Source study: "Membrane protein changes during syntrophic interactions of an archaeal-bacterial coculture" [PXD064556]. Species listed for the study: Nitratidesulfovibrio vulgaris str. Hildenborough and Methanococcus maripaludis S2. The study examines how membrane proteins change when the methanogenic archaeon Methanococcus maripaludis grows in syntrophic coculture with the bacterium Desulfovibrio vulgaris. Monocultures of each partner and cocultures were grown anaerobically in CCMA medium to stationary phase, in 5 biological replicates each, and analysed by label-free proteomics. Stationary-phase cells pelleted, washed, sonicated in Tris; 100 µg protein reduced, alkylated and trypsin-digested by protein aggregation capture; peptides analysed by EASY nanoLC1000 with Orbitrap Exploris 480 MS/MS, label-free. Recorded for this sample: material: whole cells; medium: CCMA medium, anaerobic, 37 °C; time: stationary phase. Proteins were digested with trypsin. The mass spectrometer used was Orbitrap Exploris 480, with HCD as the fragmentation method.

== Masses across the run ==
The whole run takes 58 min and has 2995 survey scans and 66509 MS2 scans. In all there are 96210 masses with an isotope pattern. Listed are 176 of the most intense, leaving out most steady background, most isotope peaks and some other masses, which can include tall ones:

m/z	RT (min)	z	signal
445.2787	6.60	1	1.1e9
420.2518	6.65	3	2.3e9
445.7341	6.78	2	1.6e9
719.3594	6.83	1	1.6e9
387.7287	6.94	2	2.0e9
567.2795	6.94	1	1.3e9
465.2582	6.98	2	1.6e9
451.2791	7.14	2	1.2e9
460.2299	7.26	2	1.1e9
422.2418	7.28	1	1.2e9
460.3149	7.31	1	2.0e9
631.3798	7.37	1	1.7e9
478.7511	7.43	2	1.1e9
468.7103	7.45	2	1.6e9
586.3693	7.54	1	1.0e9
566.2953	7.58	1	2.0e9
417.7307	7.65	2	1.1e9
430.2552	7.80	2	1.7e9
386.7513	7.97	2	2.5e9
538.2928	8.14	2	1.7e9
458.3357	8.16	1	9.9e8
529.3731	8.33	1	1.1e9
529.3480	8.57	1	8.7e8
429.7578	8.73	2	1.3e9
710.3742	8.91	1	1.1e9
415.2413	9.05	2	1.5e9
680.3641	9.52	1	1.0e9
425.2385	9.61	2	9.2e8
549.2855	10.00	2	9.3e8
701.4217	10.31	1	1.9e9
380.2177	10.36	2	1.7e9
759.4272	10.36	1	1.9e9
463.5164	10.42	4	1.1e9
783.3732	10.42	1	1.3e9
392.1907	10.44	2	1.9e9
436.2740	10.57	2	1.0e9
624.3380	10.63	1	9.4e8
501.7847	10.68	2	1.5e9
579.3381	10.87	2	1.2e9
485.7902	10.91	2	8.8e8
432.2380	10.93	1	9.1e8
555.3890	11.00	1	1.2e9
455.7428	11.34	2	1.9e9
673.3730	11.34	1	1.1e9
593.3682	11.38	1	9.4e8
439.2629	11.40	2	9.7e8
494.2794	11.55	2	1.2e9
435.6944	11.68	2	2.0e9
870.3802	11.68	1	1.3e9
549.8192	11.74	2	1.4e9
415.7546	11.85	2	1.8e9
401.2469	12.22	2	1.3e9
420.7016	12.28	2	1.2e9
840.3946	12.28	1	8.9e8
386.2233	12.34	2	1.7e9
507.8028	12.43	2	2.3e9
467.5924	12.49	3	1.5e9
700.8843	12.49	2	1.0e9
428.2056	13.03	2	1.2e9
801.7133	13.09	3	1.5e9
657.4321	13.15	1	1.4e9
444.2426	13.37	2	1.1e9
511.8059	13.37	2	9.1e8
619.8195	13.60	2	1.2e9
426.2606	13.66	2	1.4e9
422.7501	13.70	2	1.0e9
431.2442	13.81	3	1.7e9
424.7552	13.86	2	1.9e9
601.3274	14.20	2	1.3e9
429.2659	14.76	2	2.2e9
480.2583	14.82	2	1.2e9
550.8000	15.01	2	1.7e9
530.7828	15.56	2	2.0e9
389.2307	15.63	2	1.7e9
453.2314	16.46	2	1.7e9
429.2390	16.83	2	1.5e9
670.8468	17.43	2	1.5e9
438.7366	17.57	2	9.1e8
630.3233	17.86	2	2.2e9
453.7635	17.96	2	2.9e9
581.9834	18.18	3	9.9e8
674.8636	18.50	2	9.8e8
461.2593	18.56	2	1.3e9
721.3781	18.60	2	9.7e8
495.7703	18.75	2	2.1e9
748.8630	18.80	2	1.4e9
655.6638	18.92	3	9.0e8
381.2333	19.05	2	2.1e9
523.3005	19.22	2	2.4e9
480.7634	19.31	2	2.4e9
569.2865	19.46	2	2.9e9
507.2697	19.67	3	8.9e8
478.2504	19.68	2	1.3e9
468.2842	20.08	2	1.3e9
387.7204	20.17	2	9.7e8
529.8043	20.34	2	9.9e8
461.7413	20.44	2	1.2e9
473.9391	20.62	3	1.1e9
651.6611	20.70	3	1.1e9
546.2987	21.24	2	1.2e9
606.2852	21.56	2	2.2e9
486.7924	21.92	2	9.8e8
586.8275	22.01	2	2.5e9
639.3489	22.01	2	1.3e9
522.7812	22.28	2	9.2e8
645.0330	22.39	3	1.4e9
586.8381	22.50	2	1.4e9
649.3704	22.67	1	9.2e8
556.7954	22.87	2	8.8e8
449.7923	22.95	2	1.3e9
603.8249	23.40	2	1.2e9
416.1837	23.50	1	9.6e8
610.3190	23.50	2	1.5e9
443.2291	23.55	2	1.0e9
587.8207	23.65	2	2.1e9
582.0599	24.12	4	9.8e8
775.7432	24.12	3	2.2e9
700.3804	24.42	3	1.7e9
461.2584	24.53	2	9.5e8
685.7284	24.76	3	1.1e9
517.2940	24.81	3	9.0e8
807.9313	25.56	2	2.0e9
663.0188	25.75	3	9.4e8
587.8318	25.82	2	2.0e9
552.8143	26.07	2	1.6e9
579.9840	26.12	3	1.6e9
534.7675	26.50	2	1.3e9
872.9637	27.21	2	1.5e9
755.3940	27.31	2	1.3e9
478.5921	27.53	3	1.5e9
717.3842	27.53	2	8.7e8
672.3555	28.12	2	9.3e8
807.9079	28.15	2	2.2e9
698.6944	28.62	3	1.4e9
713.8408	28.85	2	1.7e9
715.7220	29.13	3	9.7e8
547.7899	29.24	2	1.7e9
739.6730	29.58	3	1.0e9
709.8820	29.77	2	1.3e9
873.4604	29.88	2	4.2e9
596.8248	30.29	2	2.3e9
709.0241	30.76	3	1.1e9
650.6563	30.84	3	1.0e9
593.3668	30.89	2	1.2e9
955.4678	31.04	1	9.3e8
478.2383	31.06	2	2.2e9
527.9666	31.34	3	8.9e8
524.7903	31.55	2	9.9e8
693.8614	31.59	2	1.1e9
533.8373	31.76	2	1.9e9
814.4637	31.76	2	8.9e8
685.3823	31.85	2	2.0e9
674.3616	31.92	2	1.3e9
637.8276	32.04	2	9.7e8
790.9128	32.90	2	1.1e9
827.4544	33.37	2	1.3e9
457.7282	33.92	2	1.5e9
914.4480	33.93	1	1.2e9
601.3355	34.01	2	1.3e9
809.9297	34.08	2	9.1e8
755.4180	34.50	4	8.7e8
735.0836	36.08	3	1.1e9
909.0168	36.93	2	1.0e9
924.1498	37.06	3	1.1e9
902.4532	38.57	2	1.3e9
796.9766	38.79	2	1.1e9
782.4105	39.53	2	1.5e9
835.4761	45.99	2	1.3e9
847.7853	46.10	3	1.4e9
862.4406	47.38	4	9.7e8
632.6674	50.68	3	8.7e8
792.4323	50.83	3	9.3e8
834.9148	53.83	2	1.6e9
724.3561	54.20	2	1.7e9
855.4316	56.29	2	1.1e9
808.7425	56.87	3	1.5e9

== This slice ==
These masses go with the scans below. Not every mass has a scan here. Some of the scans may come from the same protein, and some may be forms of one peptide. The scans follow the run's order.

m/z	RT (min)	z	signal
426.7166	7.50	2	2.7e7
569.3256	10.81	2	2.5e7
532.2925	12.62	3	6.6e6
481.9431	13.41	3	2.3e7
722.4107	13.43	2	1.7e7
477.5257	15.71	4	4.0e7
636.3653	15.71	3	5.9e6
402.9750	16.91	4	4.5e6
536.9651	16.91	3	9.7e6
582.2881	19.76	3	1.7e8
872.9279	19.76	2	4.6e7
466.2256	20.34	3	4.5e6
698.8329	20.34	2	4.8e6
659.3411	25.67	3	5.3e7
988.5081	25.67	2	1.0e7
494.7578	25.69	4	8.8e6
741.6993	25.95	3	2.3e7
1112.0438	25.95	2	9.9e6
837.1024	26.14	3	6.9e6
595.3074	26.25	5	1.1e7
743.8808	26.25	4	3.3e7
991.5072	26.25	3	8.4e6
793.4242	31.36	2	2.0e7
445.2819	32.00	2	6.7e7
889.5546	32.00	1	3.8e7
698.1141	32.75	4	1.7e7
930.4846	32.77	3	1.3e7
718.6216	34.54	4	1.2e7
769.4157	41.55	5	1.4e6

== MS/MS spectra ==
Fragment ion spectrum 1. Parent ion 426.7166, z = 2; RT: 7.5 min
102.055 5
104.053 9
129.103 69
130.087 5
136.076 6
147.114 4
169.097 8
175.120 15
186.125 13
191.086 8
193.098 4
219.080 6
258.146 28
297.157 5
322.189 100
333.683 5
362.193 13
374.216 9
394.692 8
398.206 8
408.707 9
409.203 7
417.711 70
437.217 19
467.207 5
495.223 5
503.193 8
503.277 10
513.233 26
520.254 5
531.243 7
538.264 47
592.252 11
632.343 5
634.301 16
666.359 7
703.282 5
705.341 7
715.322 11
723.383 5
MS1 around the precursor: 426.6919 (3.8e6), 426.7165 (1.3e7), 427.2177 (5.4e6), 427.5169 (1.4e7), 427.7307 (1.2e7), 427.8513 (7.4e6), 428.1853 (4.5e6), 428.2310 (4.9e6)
Sequences that fit:
* EGKTDFR (secure, 99%)
From: Large ribosomal subunit protein uL18 (rpl18, Q6LXD4, Methanococcus maripaludis)
Matched peaks: 102.055 (a1+) | 175.120 (y1+) | 186.125 (GK internal) | 297.157 (b3-H2O+) | 322.189 (y2+) | 333.683 (y5++) | 362.193 (y6++) | 398.206 (b4-H2O+) | 417.711 (p-H2O++) | 437.217 (y3+) | 513.233 (b5-H2O+) | 520.254 (y4-H2O+) | 531.243 (b5+) | 538.264 (y4+) | 666.359 (y5+) | 723.383 (y6+)

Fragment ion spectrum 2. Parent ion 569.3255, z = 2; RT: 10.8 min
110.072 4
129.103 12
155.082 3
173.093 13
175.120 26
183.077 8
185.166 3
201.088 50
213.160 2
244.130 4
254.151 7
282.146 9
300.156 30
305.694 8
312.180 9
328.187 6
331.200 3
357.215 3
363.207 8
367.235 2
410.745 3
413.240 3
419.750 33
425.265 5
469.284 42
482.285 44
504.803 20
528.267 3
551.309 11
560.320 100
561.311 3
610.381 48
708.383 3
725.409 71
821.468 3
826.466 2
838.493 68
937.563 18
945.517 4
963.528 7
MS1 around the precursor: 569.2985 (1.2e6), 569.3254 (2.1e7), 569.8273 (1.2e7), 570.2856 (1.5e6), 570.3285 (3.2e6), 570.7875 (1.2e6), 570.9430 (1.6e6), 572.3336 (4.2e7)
Sequences that fit:
* EAVLDKGLHR (secure, 99%)
From: Large ribosomal subunit protein uL18 (rpl18, Q6LXD4, Methanococcus maripaludis)
Matched peaks: 110.072 (immonium H) | 173.093 (a2+) | 175.120 (y1+) | 183.077 (b2-H2O+) | 185.166 (VL-CO internal) | 201.088 (b2+) | 213.160 (VL internal) | 244.130 (DK internal) | 282.146 (b3-H2O+) | 300.156 (b3+) | 305.694 (y5++) | 312.180 (y2+) | 328.187 (VLD internal) | 357.215 (LDK internal) | 363.207 (y6++) | 410.745 (y7-H2O++) | 413.240 (b4+) | 419.750 (y7++) | 425.265 (y3+) | 469.284 (y8++) | 482.285 (y4+) | 504.803 (y9++) | 528.267 (b5+) | 560.320 (p-H2O++) | 610.381 (y5+) | 708.383 (y6-NH3+) | 725.409 (y6+) | 821.468 (y7-NH3+) | 826.466 (b8+) | 838.493 (y7+) | 937.563 (y8+) | 945.517 (b9-H2O+) | 963.528 (b9+)

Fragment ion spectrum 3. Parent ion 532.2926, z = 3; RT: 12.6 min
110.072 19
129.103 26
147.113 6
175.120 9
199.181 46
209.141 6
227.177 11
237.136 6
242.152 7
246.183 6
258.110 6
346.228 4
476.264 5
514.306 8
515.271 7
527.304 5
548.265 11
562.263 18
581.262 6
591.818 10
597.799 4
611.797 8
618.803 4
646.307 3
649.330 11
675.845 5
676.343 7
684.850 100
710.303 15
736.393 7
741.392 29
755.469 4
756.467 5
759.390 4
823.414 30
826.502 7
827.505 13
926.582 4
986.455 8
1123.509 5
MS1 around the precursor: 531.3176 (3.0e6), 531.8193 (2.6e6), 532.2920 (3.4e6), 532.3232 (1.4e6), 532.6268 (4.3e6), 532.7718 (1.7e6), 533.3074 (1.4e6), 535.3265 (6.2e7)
Sequences that fit:
* IIADEERLNGTHVK (probable, 90%)
From: Large ribosomal subunit protein uL18 (rpl18, Q6LXD4, Methanococcus maripaludis)
Matched peaks: 110.072 (immonium H) | 129.103 (y1-H2O+) | 147.113 (y1+) | 199.181 (a2+) | 209.141 (HV-CO internal) | 227.177 (b2+) | 237.136 (HV internal) | 246.183 (y2+) | 591.818 (y10++) | 649.330 (y11++) | 675.845 (y12-H2O++) | 676.343 (y12-NH3++) | 684.850 (y12++) | 741.392 (y13++)

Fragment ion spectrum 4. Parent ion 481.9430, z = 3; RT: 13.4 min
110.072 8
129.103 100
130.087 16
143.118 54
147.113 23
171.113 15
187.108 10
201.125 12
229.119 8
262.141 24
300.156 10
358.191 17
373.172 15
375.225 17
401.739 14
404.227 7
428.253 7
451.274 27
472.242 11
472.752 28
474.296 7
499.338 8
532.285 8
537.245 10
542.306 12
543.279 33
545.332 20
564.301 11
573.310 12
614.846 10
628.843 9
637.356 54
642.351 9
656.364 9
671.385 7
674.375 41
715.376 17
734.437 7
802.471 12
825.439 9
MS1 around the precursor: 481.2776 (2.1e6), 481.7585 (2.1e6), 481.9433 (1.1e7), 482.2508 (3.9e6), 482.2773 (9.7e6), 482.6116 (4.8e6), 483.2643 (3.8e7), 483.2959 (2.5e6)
Sequences that fit:
* AVKEDVKEAVLDK (secure, 99%)
From: Large ribosomal subunit protein uL18 (rpl18, Q6LXD4, Methanococcus maripaludis)
Matched peaks: 129.103 (y1-H2O+) | 130.087 (y1-NH3+) | 143.118 (a2+) | 147.113 (y1+) | 171.113 (b2+) | 201.125 (LD-CO internal) | 229.119 (LD internal) | 262.141 (y2+) | 300.156 (EAV internal) | 373.172 (KED internal) | 375.225 (y3+) | 401.739 (y7++) | 428.253 (b4+) | 451.274 (y8++) | 472.242 (VKED internal) | 474.296 (y4+) | 543.279 (b5+) | 545.332 (y5+) | 564.301 (y10-H2O++) | 573.310 (y10++) | 628.843 (y11-NH3++) | 637.356 (y11++) | 642.351 (b6+) | 656.364 (y6-H2O+) | 674.375 (y6+) | 802.471 (y7+)

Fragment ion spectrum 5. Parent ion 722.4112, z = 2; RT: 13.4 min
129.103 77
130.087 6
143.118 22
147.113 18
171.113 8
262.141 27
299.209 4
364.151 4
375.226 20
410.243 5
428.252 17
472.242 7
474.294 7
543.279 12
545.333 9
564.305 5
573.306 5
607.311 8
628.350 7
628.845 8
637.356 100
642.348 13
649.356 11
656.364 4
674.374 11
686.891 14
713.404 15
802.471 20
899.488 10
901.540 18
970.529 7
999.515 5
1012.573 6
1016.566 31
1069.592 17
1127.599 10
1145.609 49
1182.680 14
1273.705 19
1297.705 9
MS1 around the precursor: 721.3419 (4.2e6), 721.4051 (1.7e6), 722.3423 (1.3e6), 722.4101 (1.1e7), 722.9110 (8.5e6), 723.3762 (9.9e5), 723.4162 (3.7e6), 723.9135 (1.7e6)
Same neutral mass as scan 4, in a different charge state and at about the same time. Recurring here: that scan's y2+, y3+, y4+, y5+, y6+, y7+, y10++ and y11++.
Sequences that fit:
* AVKEDVKEAVLDK (secure, 99%)
From: Large ribosomal subunit protein uL18 (rpl18, Q6LXD4, Methanococcus maripaludis)
Matched peaks: 129.103 (y1-H2O+) | 130.087 (y1-NH3+) | 143.118 (a2+) | 147.113 (y1+) | 171.113 (b2+) | 262.141 (y2+) | 299.209 (b3+) | 375.226 (y3+) | 410.243 (b4-H2O+) | 428.252 (b4+) | 472.242 (VKED internal) | 474.294 (y4+) | 543.279 (b5+) | 545.333 (y5+) | 564.305 (y10-H2O++) | 573.306 (y10++) | 628.350 (y11-H2O++) | 628.845 (y11-NH3++) | 637.356 (y11++) | 642.348 (b6+) | 649.356 (b12++) | 656.364 (y6-H2O+) | 674.374 (y6+) | 686.891 (y12++) | 713.404 (p-H2O++) | 802.471 (y7+) | 899.488 (b8+) | 901.540 (y8+) | 970.529 (b9+) | 1016.566 (y9+) | 1069.592 (b10+) | 1127.599 (y10-H2O+) | 1145.609 (y10+) | 1182.680 (b11+) | 1273.705 (y11+) | 1297.705 (b12+)

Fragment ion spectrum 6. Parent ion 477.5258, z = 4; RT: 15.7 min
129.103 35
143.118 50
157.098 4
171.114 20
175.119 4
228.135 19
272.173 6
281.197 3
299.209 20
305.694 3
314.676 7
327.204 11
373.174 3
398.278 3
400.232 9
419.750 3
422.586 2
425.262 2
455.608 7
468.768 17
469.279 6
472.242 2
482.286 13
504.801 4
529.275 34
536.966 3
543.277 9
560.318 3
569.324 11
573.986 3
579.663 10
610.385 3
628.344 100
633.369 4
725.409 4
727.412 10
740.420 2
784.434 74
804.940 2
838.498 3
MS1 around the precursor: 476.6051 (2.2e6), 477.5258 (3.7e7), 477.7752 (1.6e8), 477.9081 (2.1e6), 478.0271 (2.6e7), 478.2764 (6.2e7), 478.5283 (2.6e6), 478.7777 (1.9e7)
Compared with scan 5, the neutral mass is about 463.27 Da heavier. Recurring here: scan 5's b2+, b3+ and b5+. Moved by the same mass, divided by the ion's charge: scan 5's y1+ to 610.385 (y5+ here), y2+ to 725.409 (y6+ here), y3+ to 838.498 (y7+ here), y10++ to 804.940 (y14++ here).
Sequences that fit:
* AVKEDVKEAVLDKGLHR (secure, 99%)
From: Large ribosomal subunit protein uL18 (rpl18, Q6LXD4, Methanococcus maripaludis)
Matched peaks: 143.118 (a2+) | 171.114 (b2+) | 175.119 (y1+) | 281.197 (b3-H2O+) | 299.209 (b3+) | 305.694 (y5++) | 373.174 (KED internal) | 419.750 (y7++) | 422.586 (y11+++) | 425.262 (y3+) | 455.608 (y12+++) | 469.279 (y8++) | 472.242 (VKED internal) | 482.286 (y4+) | 504.801 (y9++) | 536.966 (y14+++) | 543.277 (b5+) | 560.318 (y10-H2O++) | 569.324 (y10++) | 579.663 (y15+++) | 610.385 (y5+) | 633.369 (y11++) | 725.409 (y6+) | 740.420 (y13++) | 804.940 (y14++) | 838.498 (y7+)
Probable co-eluting peptide: GLGVVEQPR (2+), giving 228.135 (b3+) | 272.173 (y2+) | 327.204 (b4+) | 400.232 (y3+) | 529.275 (y4+) | 628.344 (y5+) | 727.412 (y6+) | 784.434 (y7+)

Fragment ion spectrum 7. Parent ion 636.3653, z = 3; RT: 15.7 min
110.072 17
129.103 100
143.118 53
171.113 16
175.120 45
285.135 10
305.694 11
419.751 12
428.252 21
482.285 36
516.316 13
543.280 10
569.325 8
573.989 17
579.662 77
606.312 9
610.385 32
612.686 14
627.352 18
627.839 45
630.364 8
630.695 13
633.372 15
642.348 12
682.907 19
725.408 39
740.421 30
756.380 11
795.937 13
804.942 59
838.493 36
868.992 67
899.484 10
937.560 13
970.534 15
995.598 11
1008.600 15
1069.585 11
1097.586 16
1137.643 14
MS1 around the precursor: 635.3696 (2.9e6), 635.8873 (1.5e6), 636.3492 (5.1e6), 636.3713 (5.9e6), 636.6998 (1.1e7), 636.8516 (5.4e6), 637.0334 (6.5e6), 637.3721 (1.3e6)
Same neutral mass as scan 6, at another charge and at about the same time. The peaks in common include scan 6's y6+, y7+, y7++, y10++, y11++, y13++, y14++ and y15+++.
Sequences that fit:
* AVKEDVKEAVLDKGLHR (secure, 99%)
From: Large ribosomal subunit protein uL18 (rpl18, Q6LXD4, Methanococcus maripaludis)
Matched peaks: 110.072 (immonium H) | 143.118 (a2+) | 171.113 (b2+) | 175.120 (y1+) | 305.694 (y5++) | 419.751 (y7++) | 428.252 (b4+) | 482.285 (y4+) | 543.280 (b5+) | 569.325 (y10++) | 579.662 (y15+++) | 610.385 (y5+) | 612.686 (y16+++) | 630.364 (p-H2O+++) | 630.695 (p-NH3+++) | 633.372 (y11++) | 642.348 (b6+) | 682.907 (y12++) | 725.408 (y6+) | 740.421 (y13++) | 795.937 (y14-H2O++) | 804.942 (y14++) | 838.493 (y7+) | 868.992 (y15++) | 899.484 (b8+) | 937.560 (y8+) | 970.534 (b9+) | 1008.600 (y9+) | 1069.585 (b10+) | 1137.643 (y10+)

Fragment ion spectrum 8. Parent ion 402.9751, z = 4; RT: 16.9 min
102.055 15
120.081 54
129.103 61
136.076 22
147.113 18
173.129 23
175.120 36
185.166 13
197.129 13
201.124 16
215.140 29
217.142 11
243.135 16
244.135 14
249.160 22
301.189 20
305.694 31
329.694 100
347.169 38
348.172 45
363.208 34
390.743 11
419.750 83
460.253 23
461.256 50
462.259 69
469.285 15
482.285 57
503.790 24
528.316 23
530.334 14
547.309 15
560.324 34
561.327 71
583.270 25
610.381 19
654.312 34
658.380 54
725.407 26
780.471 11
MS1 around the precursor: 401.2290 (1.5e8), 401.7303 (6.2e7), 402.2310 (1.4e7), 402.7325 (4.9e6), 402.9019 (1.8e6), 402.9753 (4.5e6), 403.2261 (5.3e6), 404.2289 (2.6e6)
Compared with scan 7, this peptide measures about 298.20 Da lighter. The peaks in common include scan 7's y1+, y4+, y5+, y5++, y6+ and y7++.
Sequences that fit:
* EDVKEAVLDKGLHR (probable, 90%)
From: Large ribosomal subunit protein uL18 (rpl18, Q6LXD4, Methanococcus maripaludis)
Matched peaks: 102.055 (a1+) | 175.120 (y1+) | 305.694 (y5++) | 363.208 (y6++) | 419.750 (y7++) | 469.285 (y8++) | 482.285 (y4+) | 560.324 (y10-H2O++) | 583.270 (b5-H2O+) | 610.381 (y5+) | 654.312 (b6-H2O+) | 725.407 (y6+)

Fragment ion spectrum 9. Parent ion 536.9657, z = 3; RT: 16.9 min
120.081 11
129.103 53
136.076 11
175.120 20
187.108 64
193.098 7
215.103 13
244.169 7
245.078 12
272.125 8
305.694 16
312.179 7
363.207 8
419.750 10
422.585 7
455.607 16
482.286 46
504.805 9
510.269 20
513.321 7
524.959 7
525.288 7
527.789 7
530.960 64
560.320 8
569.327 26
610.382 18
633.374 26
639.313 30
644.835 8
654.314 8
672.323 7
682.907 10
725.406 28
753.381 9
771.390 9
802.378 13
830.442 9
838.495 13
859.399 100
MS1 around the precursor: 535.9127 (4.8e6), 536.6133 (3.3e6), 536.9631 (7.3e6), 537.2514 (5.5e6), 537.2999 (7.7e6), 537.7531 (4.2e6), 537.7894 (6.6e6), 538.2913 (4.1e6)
Same neutral mass as scan 8, at another charge and at about the same time. The peaks in common include that scan's y1+, y4+, y5+, y5++, y6+, y6++ and y7++.
Sequences that fit:
* EDVKEAVLDKGLHR (secure, 99%)
From: Large ribosomal subunit protein uL18 (rpl18, Q6LXD4, Methanococcus maripaludis)
Matched peaks: 175.120 (y1+) | 245.078 (b2+) | 305.694 (y5++) | 312.179 (y2+) | 363.207 (y6++) | 419.750 (y7++) | 422.585 (y11+++) | 455.607 (y12+++) | 482.286 (y4+) | 504.805 (y9++) | 530.960 (p-H2O+++) | 560.320 (y10-H2O++) | 569.327 (y10++) | 610.382 (y5+) | 633.374 (y11++) | 654.314 (b6-H2O+) | 672.323 (b6+) | 682.907 (y12++) | 725.406 (y6+) | 753.381 (b7-H2O+) | 771.390 (b7+) | 838.495 (y7+)
Probable co-eluting peptide: DVGYEYATR (2+), giving 215.103 (b2+) | 272.125 (b3+) | 510.269 (y4+) | 639.313 (y5+) | 802.378 (y6+) | 859.399 (y7+)

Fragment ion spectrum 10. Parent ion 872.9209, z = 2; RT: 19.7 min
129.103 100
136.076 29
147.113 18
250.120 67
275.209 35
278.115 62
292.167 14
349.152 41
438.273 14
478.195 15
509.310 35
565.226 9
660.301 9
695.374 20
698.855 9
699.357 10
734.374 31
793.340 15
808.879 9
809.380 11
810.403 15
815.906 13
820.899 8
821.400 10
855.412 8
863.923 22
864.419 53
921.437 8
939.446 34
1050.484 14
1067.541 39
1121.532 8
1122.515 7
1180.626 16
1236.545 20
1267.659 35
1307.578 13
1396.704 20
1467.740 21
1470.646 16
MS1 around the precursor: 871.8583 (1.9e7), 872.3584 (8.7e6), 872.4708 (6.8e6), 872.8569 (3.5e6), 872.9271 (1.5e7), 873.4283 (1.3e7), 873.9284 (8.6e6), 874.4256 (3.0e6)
Sequences that fit:
* NYAESLKEDADAYKK (probable, 90%)
From: Large ribosomal subunit protein uL18 (rpl18, Q6LXD4, Methanococcus maripaludis)
Matched peaks: 129.103 (y1-H2O+) | 136.076 (immonium Y) | 147.113 (y1+) | 250.120 (a2+) | 275.209 (y2+) | 278.115 (b2+) | 292.167 (YK internal) | 349.152 (b3+) | 438.273 (y3+) | 478.195 (b4+) | 509.310 (y4+) | 565.226 (b5+) | 660.301 (b6-H2O+) | 695.374 (y6+) | 698.855 (y12++) | 699.357 (y12++ isotope) | 734.374 (y13++) | 810.403 (y7+) | 815.906 (y14++) | 863.923 (p-H2O++) | 864.419 (p-NH3++) | 921.437 (y8-H2O+) | 939.446 (y8+) | 1050.484 (b9+) | 1067.541 (y9+) | 1180.626 (y10+) | 1236.545 (b11+) | 1267.659 (y11+) | 1307.578 (b12+) | 1396.704 (y12+) | 1467.740 (y13+) | 1470.646 (b13+)

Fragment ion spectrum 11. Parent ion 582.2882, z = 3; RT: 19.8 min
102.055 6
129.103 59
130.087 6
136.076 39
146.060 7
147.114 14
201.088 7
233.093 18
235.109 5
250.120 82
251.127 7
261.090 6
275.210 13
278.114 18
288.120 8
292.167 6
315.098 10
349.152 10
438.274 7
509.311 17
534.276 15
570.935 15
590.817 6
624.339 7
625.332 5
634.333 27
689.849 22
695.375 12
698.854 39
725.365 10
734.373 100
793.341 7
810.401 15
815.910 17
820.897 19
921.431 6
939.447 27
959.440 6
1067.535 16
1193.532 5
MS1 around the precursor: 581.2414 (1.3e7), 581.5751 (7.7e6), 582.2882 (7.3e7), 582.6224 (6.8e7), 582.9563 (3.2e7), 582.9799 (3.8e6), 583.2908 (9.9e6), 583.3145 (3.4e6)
Same neutral mass as scan 10, in a different charge state and at about the same time. Shared peaks include scan 10's y4+, y6+, y7+, y8+, y9+, y12++, y13++ and y14++.
Sequences that fit:
* NYAESLKEDADAYKK (secure, 99%)
From: Large ribosomal subunit protein uL18 (rpl18, Q6LXD4, Methanococcus maripaludis)
Matched peaks: 102.055 (immonium E) | 129.103 (y1-H2O+) | 130.087 (y1-NH3+) | 136.076 (immonium Y) | 147.114 (y1+) | 201.088 (AE internal) | 235.109 (YA internal) | 250.120 (a2+) | 261.090 (b2-NH3+) | 275.210 (y2+) | 278.114 (b2+) | 288.120 (AES internal) | 292.167 (YK internal) | 349.152 (b3+) | 438.274 (y3+) | 509.311 (y4+) | 534.276 (y9++) | 590.817 (y10++) | 624.339 (y5+) | 625.332 (y11-H2O++) | 634.333 (y11++) | 689.849 (y12-H2O++) | 695.375 (y6+) | 698.854 (y12++) | 725.365 (y13-H2O++) | 734.373 (y13++) | 810.401 (y7+) | 815.910 (y14++) | 921.431 (y8-H2O+) | 939.447 (y8+) | 1067.535 (y9+)

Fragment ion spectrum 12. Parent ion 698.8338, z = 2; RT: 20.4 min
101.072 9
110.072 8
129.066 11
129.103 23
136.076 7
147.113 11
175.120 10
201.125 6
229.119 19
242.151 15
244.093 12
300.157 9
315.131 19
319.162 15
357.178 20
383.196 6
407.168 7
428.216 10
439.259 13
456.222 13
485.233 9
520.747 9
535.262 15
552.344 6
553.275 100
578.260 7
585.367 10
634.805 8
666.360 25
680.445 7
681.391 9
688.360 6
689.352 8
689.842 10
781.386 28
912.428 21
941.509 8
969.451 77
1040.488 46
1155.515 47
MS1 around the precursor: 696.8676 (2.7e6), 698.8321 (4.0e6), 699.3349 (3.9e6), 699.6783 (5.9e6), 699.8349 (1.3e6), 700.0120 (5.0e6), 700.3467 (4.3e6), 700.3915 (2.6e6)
Sequences that fit:
* GALDAGMDIPHGDK (secure, 99%)
From: Large ribosomal subunit protein uL18 (rpl18, Q6LXD4, Methanococcus maripaludis)
Matched peaks: 101.072 (a2+) | 110.072 (immonium H) | 129.066 (b2+) | 129.103 (y1-H2O+) | 147.113 (y1+) | 201.125 (LD-CO internal) | 229.119 (LD internal) | 242.151 (b3+) | 244.093 (DAG internal) | 300.157 (ALD internal) | 319.162 (y3+) | 357.178 (b4+) | 407.168 (PHGD internal) | 428.216 (b5+) | 456.222 (y4+) | 485.233 (b6+) | 520.747 (y10++) | 535.262 (y5-H2O+) | 553.275 (y5+) | 578.260 (y11++) | 634.805 (y12++) | 666.360 (y6+) | 781.386 (y7+) | 912.428 (y8+) | 969.451 (y9+) | 1040.488 (y10+) | 1155.515 (y11+)

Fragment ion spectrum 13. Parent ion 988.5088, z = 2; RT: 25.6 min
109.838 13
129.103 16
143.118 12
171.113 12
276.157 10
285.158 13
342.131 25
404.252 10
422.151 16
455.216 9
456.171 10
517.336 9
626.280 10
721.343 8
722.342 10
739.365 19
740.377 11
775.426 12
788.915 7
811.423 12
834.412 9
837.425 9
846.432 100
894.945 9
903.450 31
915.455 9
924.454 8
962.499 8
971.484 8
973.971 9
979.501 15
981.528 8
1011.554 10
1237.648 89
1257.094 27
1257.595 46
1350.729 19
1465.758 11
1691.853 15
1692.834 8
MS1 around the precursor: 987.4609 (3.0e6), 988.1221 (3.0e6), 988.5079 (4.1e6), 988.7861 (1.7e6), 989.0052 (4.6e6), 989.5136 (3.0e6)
Sequences that fit:
* GLNPEDLPEHVEELKEK (secure, 99%)
From: Large ribosomal subunit protein uL18 (rpl18, Q6LXD4, Methanococcus maripaludis)
Matched peaks: 129.103 (y1-H2O+) | 143.118 (a2+) | 171.113 (b2+) | 276.157 (y2+) | 285.158 (b3+) | 342.131 (PED internal) | 404.252 (y3+) | 455.216 (PEDL internal) | 456.171 (NPED internal) | 517.336 (y4+) | 626.280 (b6+) | 722.342 (b7-NH3+) | 739.365 (b7+) | 775.426 (y6+) | 837.425 (y14-H2O++) | 846.432 (y14++) | 894.945 (y15-NH3++) | 903.450 (y15++) | 915.455 (b16++) | 979.501 (p-H2O++) | 1011.554 (y8+) | 1237.648 (y10+) | 1350.729 (y11+) | 1465.758 (y12+) | 1691.853 (y14+)

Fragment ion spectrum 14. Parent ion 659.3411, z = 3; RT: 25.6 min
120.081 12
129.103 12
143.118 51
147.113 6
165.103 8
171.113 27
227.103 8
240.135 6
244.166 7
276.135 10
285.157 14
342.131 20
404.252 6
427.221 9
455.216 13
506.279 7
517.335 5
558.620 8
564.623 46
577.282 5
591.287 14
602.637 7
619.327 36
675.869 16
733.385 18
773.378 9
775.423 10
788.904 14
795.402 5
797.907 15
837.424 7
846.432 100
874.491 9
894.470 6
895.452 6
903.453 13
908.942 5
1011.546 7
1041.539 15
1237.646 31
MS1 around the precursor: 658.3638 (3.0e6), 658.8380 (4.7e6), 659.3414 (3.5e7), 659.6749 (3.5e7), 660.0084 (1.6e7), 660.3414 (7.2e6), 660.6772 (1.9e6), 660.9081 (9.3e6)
Same neutral mass as scan 13, at another charge and at about the same time. Recurring here: scan 13's b3+, y3+, y4+, y6+, y8+, y10+, y14++ and y15++.
Sequences that fit:
* GLNPEDLPEHVEELKEK (secure, 99%)
From: Large ribosomal subunit protein uL18 (rpl18, Q6LXD4, Methanococcus maripaludis)
Matched peaks: 129.103 (y1-H2O+) | 143.118 (a2+) | 147.113 (y1+) | 171.113 (b2+) | 227.103 (PE internal) | 285.157 (b3+) | 342.131 (PED internal) | 404.252 (y3+) | 455.216 (PEDL internal) | 506.279 (y8++) | 517.335 (y4+) | 564.623 (y14+++) | 602.637 (y15+++) | 619.327 (y10++) | 675.869 (y11++) | 733.385 (y12++) | 775.423 (y6+) | 788.904 (y13-H2O++) | 797.907 (y13++) | 837.424 (y14-H2O++) | 846.432 (y14++) | 874.491 (y7+) | 903.453 (y15++) | 1011.546 (y8+) | 1237.646 (y10+)

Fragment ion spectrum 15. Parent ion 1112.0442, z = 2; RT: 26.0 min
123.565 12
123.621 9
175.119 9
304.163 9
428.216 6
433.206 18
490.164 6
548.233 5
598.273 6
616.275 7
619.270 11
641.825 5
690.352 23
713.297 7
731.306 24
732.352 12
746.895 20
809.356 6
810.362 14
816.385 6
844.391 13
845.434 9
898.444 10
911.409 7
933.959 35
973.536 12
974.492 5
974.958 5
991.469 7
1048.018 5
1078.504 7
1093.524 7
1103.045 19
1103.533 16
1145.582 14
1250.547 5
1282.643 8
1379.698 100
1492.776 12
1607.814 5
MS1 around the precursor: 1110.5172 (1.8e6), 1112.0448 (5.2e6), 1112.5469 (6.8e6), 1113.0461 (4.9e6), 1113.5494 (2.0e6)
Compared with scan 12, the neutral mass is about 826.42 Da heavier. The peaks in common include that scan's b5+. Shifted by that mass: that scan's y1+ to 973.536 (y8+ here), y3+ to 1145.582 (y10+ here), y4+ to 1282.643 (y11+ here), y5+ to 1379.698 (y12+ here), y6+ to 1492.776 (y13+ here).
Sequences that fit:
* GALDAGMDIPHGDKIIADEER (secure, 99%)
From: Large ribosomal subunit protein uL18 (rpl18, Q6LXD4, Methanococcus maripaludis)
Matched peaks: 175.119 (y1+) | 304.163 (y2+) | 428.216 (b5+) | 433.206 (y3+) | 548.233 (y4+) | 598.273 (b7-H2O+) | 616.275 (b7+) | 619.270 (y5+) | 641.825 (y11++) | 690.352 (y12++) | 713.297 (b8-H2O+) | 731.306 (b8+) | 732.352 (y6+) | 746.895 (y13++) | 844.391 (b9+) | 845.434 (y7+) | 898.444 (y16++) | 933.959 (y17++) | 973.536 (y8+) | 991.469 (y18++) | 1048.018 (y19++) | 1078.504 (b11+) | 1103.045 (p-H2O++) | 1103.533 (p-NH3++) | 1145.582 (y10+) | 1250.547 (b13+) | 1282.643 (y11+) | 1379.698 (y12+) | 1492.776 (y13+) | 1607.814 (y14+)

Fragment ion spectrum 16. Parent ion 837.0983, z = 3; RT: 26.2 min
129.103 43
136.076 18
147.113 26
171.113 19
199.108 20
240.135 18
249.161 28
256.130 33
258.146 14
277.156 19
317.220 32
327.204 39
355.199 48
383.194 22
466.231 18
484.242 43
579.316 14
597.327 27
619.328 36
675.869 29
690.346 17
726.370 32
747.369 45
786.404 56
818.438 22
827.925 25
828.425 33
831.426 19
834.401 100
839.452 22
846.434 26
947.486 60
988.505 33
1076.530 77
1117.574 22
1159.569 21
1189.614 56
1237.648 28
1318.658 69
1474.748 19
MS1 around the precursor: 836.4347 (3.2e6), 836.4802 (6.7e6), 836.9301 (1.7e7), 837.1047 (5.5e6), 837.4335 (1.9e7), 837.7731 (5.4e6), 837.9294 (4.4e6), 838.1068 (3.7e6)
Against scan 13, the neutral mass is about 533.27 Da heavier. Recurring here: that scan's y10+ and y14++. Moved by the same mass: that scan's b3+ to 818.438 (b7+ here), b6+ to 1159.569 (b10+ here).
Sequences that fit:
* YLEKGLNPEDLPEHVEELKEK (probable, 90%)
From: Large ribosomal subunit protein uL18 (rpl18, Q6LXD4, Methanococcus maripaludis)
Matched peaks: 129.103 (y1-H2O+) | 136.076 (immonium Y) | 147.113 (y1+) | 249.161 (a2+) | 258.146 (y2-H2O+) | 277.156 (b2+) | 619.328 (y10++) | 675.869 (y11++) | 818.438 (b7+) | 831.426 (p-NH3+++) | 846.434 (y14++) | 988.505 (y17++) | 1117.574 (b19++) | 1159.569 (b10+) | 1237.648 (y10+)
Probable co-eluting peptide: TPGVEIEISGGGSGNGIK (2+), giving 199.108 (b2+) | 256.130 (b3+) | 317.220 (y3+) | 355.199 (b4+) | 484.242 (b5+) | 597.327 (b6+) | 726.370 (b7+) | 839.452 (b8+)

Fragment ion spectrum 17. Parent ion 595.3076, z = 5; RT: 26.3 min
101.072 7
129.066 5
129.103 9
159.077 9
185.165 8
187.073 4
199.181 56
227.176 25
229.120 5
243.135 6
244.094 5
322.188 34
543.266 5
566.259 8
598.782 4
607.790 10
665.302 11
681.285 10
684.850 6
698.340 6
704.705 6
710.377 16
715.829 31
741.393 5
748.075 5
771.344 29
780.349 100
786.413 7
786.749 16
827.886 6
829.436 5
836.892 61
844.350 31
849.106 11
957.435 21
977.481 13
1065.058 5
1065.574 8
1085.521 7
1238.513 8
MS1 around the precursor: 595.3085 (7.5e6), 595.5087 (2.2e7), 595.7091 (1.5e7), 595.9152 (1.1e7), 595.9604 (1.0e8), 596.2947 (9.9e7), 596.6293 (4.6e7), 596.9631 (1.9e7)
Sequences that fit:
* GALDAGMDIPHGDKIIADEERLNGTHVK (probable, 90%)
From: Large ribosomal subunit protein uL18 (rpl18, Q6LXD4, Methanococcus maripaludis)
Matched peaks: 101.072 (a2+) | 129.066 (b2+) | 129.103 (y1-H2O+) | 684.850 (y12++) | 710.377 (y19+++) | 741.393 (y13++) | 748.075 (y20+++) | 786.413 (y21+++) | 786.749 (y21+++ isotope) | 849.106 (y23+++) | 1065.058 (y19++)

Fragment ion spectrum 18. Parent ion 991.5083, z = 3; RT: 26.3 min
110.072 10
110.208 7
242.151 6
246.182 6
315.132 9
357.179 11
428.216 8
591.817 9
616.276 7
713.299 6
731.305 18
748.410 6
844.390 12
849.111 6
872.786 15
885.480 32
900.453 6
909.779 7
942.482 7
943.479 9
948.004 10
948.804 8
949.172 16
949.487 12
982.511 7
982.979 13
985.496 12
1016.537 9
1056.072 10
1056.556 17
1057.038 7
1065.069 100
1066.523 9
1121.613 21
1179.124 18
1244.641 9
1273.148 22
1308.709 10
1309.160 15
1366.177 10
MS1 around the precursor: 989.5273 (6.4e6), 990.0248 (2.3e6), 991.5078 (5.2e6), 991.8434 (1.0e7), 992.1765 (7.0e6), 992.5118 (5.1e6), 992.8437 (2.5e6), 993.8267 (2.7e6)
Relative to scan 15, the neutral mass is about 749.43 Da heavier. The peaks in common include scan 15's b5+, b7+, b8+ and b9+. Shifted by that mass, divided by the ion's charge: that scan's y11++ to 1016.537 (y18++ here), y12++ to 1065.069 (y19++ here), y13++ to 1121.613 (y20++ here), y16++ to 1273.148 (y23++ here), y18++ to 1366.177 (y25++ here).
Sequences that fit:
* GALDAGMDIPHGDKIIADEERLNGTHVK (probable, 90%)
From: Large ribosomal subunit protein uL18 (rpl18, Q6LXD4, Methanococcus maripaludis)
Matched peaks: 110.072 (immonium H) | 242.151 (b3+) | 246.182 (y2+) | 357.179 (b4+) | 428.216 (b5+) | 591.817 (y10++) | 616.276 (b7+) | 713.299 (b8-H2O+) | 731.305 (b8+) | 844.390 (b9+) | 948.004 (y17++) | 985.496 (p-H2O+++) | 1016.537 (y18++) | 1056.556 (y19-NH3++) | 1065.069 (y19++) | 1121.613 (y20++) | 1179.124 (y21++) | 1244.641 (y22++) | 1273.148 (y23++) | 1366.177 (y25++)

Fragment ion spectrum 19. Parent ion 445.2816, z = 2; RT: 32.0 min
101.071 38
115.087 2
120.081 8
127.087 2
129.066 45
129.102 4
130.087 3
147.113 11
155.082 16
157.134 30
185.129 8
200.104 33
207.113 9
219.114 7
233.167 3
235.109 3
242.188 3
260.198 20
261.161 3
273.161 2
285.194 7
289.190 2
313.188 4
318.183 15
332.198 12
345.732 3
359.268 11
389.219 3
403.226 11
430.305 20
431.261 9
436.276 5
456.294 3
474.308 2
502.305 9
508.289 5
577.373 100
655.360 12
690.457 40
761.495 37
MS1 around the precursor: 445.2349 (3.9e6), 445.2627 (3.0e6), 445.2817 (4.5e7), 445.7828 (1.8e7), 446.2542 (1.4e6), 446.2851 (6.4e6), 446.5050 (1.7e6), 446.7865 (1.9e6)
Sequences that fit:
* GAAIFAVLK (secure, 99%)
From: Large ribosomal subunit protein uL18 (rpl18, Q6LXD4, Methanococcus maripaludis)
Matched peaks: 101.071 (a2+) | 120.081 (immonium F) | 129.066 (b2+) | 129.102 (y1-H2O+) | 130.087 (y1-NH3+) | 147.113 (y1+) | 157.134 (AI-CO internal) | 185.129 (AI internal) | 200.104 (b3+) | 219.114 (FA internal) | 233.167 (IF-CO internal) | 242.188 (y2-H2O+) | 260.198 (y2+) | 261.161 (IF internal) | 285.194 (a4+) | 289.190 (y5++) | 313.188 (b4+) | 318.183 (FAV internal) | 332.198 (AIF internal) | 345.732 (y6++) | 359.268 (y3+) | 430.305 (y4+) | 436.276 (p-H2O++) | 577.373 (y5+) | 690.457 (y6+) | 761.495 (y7+)

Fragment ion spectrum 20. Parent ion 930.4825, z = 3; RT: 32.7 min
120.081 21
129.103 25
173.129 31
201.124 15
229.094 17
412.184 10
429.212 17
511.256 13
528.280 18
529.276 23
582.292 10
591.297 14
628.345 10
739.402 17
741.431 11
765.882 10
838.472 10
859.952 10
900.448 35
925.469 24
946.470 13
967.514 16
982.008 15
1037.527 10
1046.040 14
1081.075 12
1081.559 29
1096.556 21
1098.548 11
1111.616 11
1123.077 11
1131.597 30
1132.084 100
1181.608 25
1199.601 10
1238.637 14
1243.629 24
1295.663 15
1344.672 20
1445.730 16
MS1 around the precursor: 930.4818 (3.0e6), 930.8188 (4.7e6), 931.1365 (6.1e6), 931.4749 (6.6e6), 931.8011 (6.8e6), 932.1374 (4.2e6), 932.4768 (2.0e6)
Sequences that fit:
* SLNNVTAQLMAYDEKGDVVLVSAHSK (probable, 90%)
From: Large ribosomal subunit protein uL18 (rpl18, Q6LXD4, Methanococcus maripaludis)
Matched peaks: 129.103 (y1-H2O+) | 173.129 (a2+) | 201.124 (b2+) | 412.184 (b4-NH3+) | 429.212 (b4+) | 511.256 (b5-NH3+) | 528.280 (b5+) | 529.276 (y5+) | 628.345 (y6+) | 741.431 (y7+) | 1081.559 (b20++) | 1111.616 (y11+) | 1123.077 (y21-NH3++) | 1131.597 (y21++)

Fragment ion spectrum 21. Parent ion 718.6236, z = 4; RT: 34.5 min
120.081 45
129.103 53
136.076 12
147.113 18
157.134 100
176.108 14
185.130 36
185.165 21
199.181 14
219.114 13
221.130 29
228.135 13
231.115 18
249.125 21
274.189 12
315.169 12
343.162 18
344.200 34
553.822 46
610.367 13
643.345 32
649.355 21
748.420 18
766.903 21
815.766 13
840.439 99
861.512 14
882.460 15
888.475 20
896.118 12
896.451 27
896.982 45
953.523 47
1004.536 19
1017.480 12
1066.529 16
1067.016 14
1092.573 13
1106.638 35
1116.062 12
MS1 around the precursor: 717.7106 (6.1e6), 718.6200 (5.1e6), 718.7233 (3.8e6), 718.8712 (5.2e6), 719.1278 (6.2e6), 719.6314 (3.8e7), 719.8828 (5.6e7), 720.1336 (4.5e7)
Sequences that fit: no reliable match

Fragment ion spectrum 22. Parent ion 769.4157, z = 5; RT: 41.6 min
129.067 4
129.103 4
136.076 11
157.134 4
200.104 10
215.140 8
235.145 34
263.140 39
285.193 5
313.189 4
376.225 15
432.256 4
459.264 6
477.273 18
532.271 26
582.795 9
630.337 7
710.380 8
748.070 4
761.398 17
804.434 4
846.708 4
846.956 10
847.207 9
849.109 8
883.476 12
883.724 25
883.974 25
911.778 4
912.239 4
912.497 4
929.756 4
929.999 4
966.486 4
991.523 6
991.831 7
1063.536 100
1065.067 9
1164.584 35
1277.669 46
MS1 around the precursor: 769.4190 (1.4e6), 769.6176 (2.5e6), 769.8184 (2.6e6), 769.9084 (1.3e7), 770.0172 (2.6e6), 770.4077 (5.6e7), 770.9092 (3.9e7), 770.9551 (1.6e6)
Relative to scan 17, this peptide measures about 870.54 Da heavier. The peaks in common include that scan's b2+, y19++, y19+++, y20+++ and y23+++.
Sequences that fit:
* GAAIFAVLKGALDAGMDIPHGDKIIADEERLNGTHVK (uncertain, 60%)
From: Large ribosomal subunit protein uL18 (rpl18, Q6LXD4, Methanococcus maripaludis), if the peptide is right
Matched peaks: 129.067 (b2+) | 129.103 (y1-H2O+) | 200.104 (b3+) | 285.193 (a4+) | 313.189 (b4+) | 710.380 (y19+++) | 748.070 (y20+++) | 849.109 (y23+++) | 1065.067 (y19++)
Probable co-eluting peptide: YVLTPDIFDSLEK (2+), giving 263.140 (b2+) | 376.225 (b3+) | 477.273 (b4+) | 966.486 (y8+) | 1063.536 (y9+) | 1164.584 (y10+) | 1277.669 (y11+)

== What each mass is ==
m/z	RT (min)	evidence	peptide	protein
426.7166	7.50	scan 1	EGKTDFR	rpl18
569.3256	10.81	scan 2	EAVLDKGLHR	rpl18
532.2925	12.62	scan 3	IIADEERLNGTHVK	rpl18
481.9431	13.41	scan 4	AVKEDVKEAVLDK	rpl18
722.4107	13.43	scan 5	AVKEDVKEAVLDK	rpl18
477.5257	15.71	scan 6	AVKEDVKEAVLDKGLHR	rpl18
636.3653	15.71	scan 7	AVKEDVKEAVLDKGLHR	rpl18
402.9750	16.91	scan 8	EDVKEAVLDKGLHR	rpl18
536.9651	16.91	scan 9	EDVKEAVLDKGLHR	rpl18
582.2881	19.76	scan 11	NYAESLKEDADAYKK	rpl18
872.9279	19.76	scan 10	NYAESLKEDADAYKK	rpl18
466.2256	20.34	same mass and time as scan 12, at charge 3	GALDAGMDIPHGDK	rpl18
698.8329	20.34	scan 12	GALDAGMDIPHGDK	rpl18
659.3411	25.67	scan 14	GLNPEDLPEHVEELKEK	rpl18
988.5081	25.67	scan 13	GLNPEDLPEHVEELKEK	rpl18
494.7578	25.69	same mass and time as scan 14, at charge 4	GLNPEDLPEHVEELKEK	rpl18
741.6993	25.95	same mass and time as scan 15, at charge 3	GALDAGMDIPHGDKIIADEER	rpl18
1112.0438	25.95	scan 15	GALDAGMDIPHGDKIIADEER	rpl18
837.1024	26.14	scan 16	YLEKGLNPEDLPEHVEELKEK	rpl18
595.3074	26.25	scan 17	GALDAGMDIPHGDKIIADEERLNGTHVK	rpl18
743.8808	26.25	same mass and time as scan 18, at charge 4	GALDAGMDIPHGDKIIADEERLNGTHVK	rpl18
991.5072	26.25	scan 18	GALDAGMDIPHGDKIIADEERLNGTHVK	rpl18
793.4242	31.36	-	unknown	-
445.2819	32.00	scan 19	GAAIFAVLK	rpl18
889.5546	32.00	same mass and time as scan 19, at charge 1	GAAIFAVLK	rpl18
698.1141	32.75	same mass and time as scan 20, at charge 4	SLNNVTAQLMAYDEKGDVVLVSAHSK	rpl18
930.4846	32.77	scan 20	SLNNVTAQLMAYDEKGDVVLVSAHSK	rpl18
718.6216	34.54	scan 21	unknown	-
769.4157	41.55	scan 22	GAAIFAVLKGALDAGMDIPHGDKIIADEERLNGTHVK (uncertain)	rpl18, if the peptide is right

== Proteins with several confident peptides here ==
- Scans 1, 2, 3, 4, 5, 6, 7, 8, 9, 10, 11, 12, 13, 14, 15, 16, 17, 18, 19 and 20: 14 peptides of Large ribosomal subunit protein uL18 (rpl18, Q6LXD4, Methanococcus maripaludis). These scans cover residues 16-22, 40-65, 93-109, 113-164 and 169-189 of its 193 residues. Scan 22 may belong here too.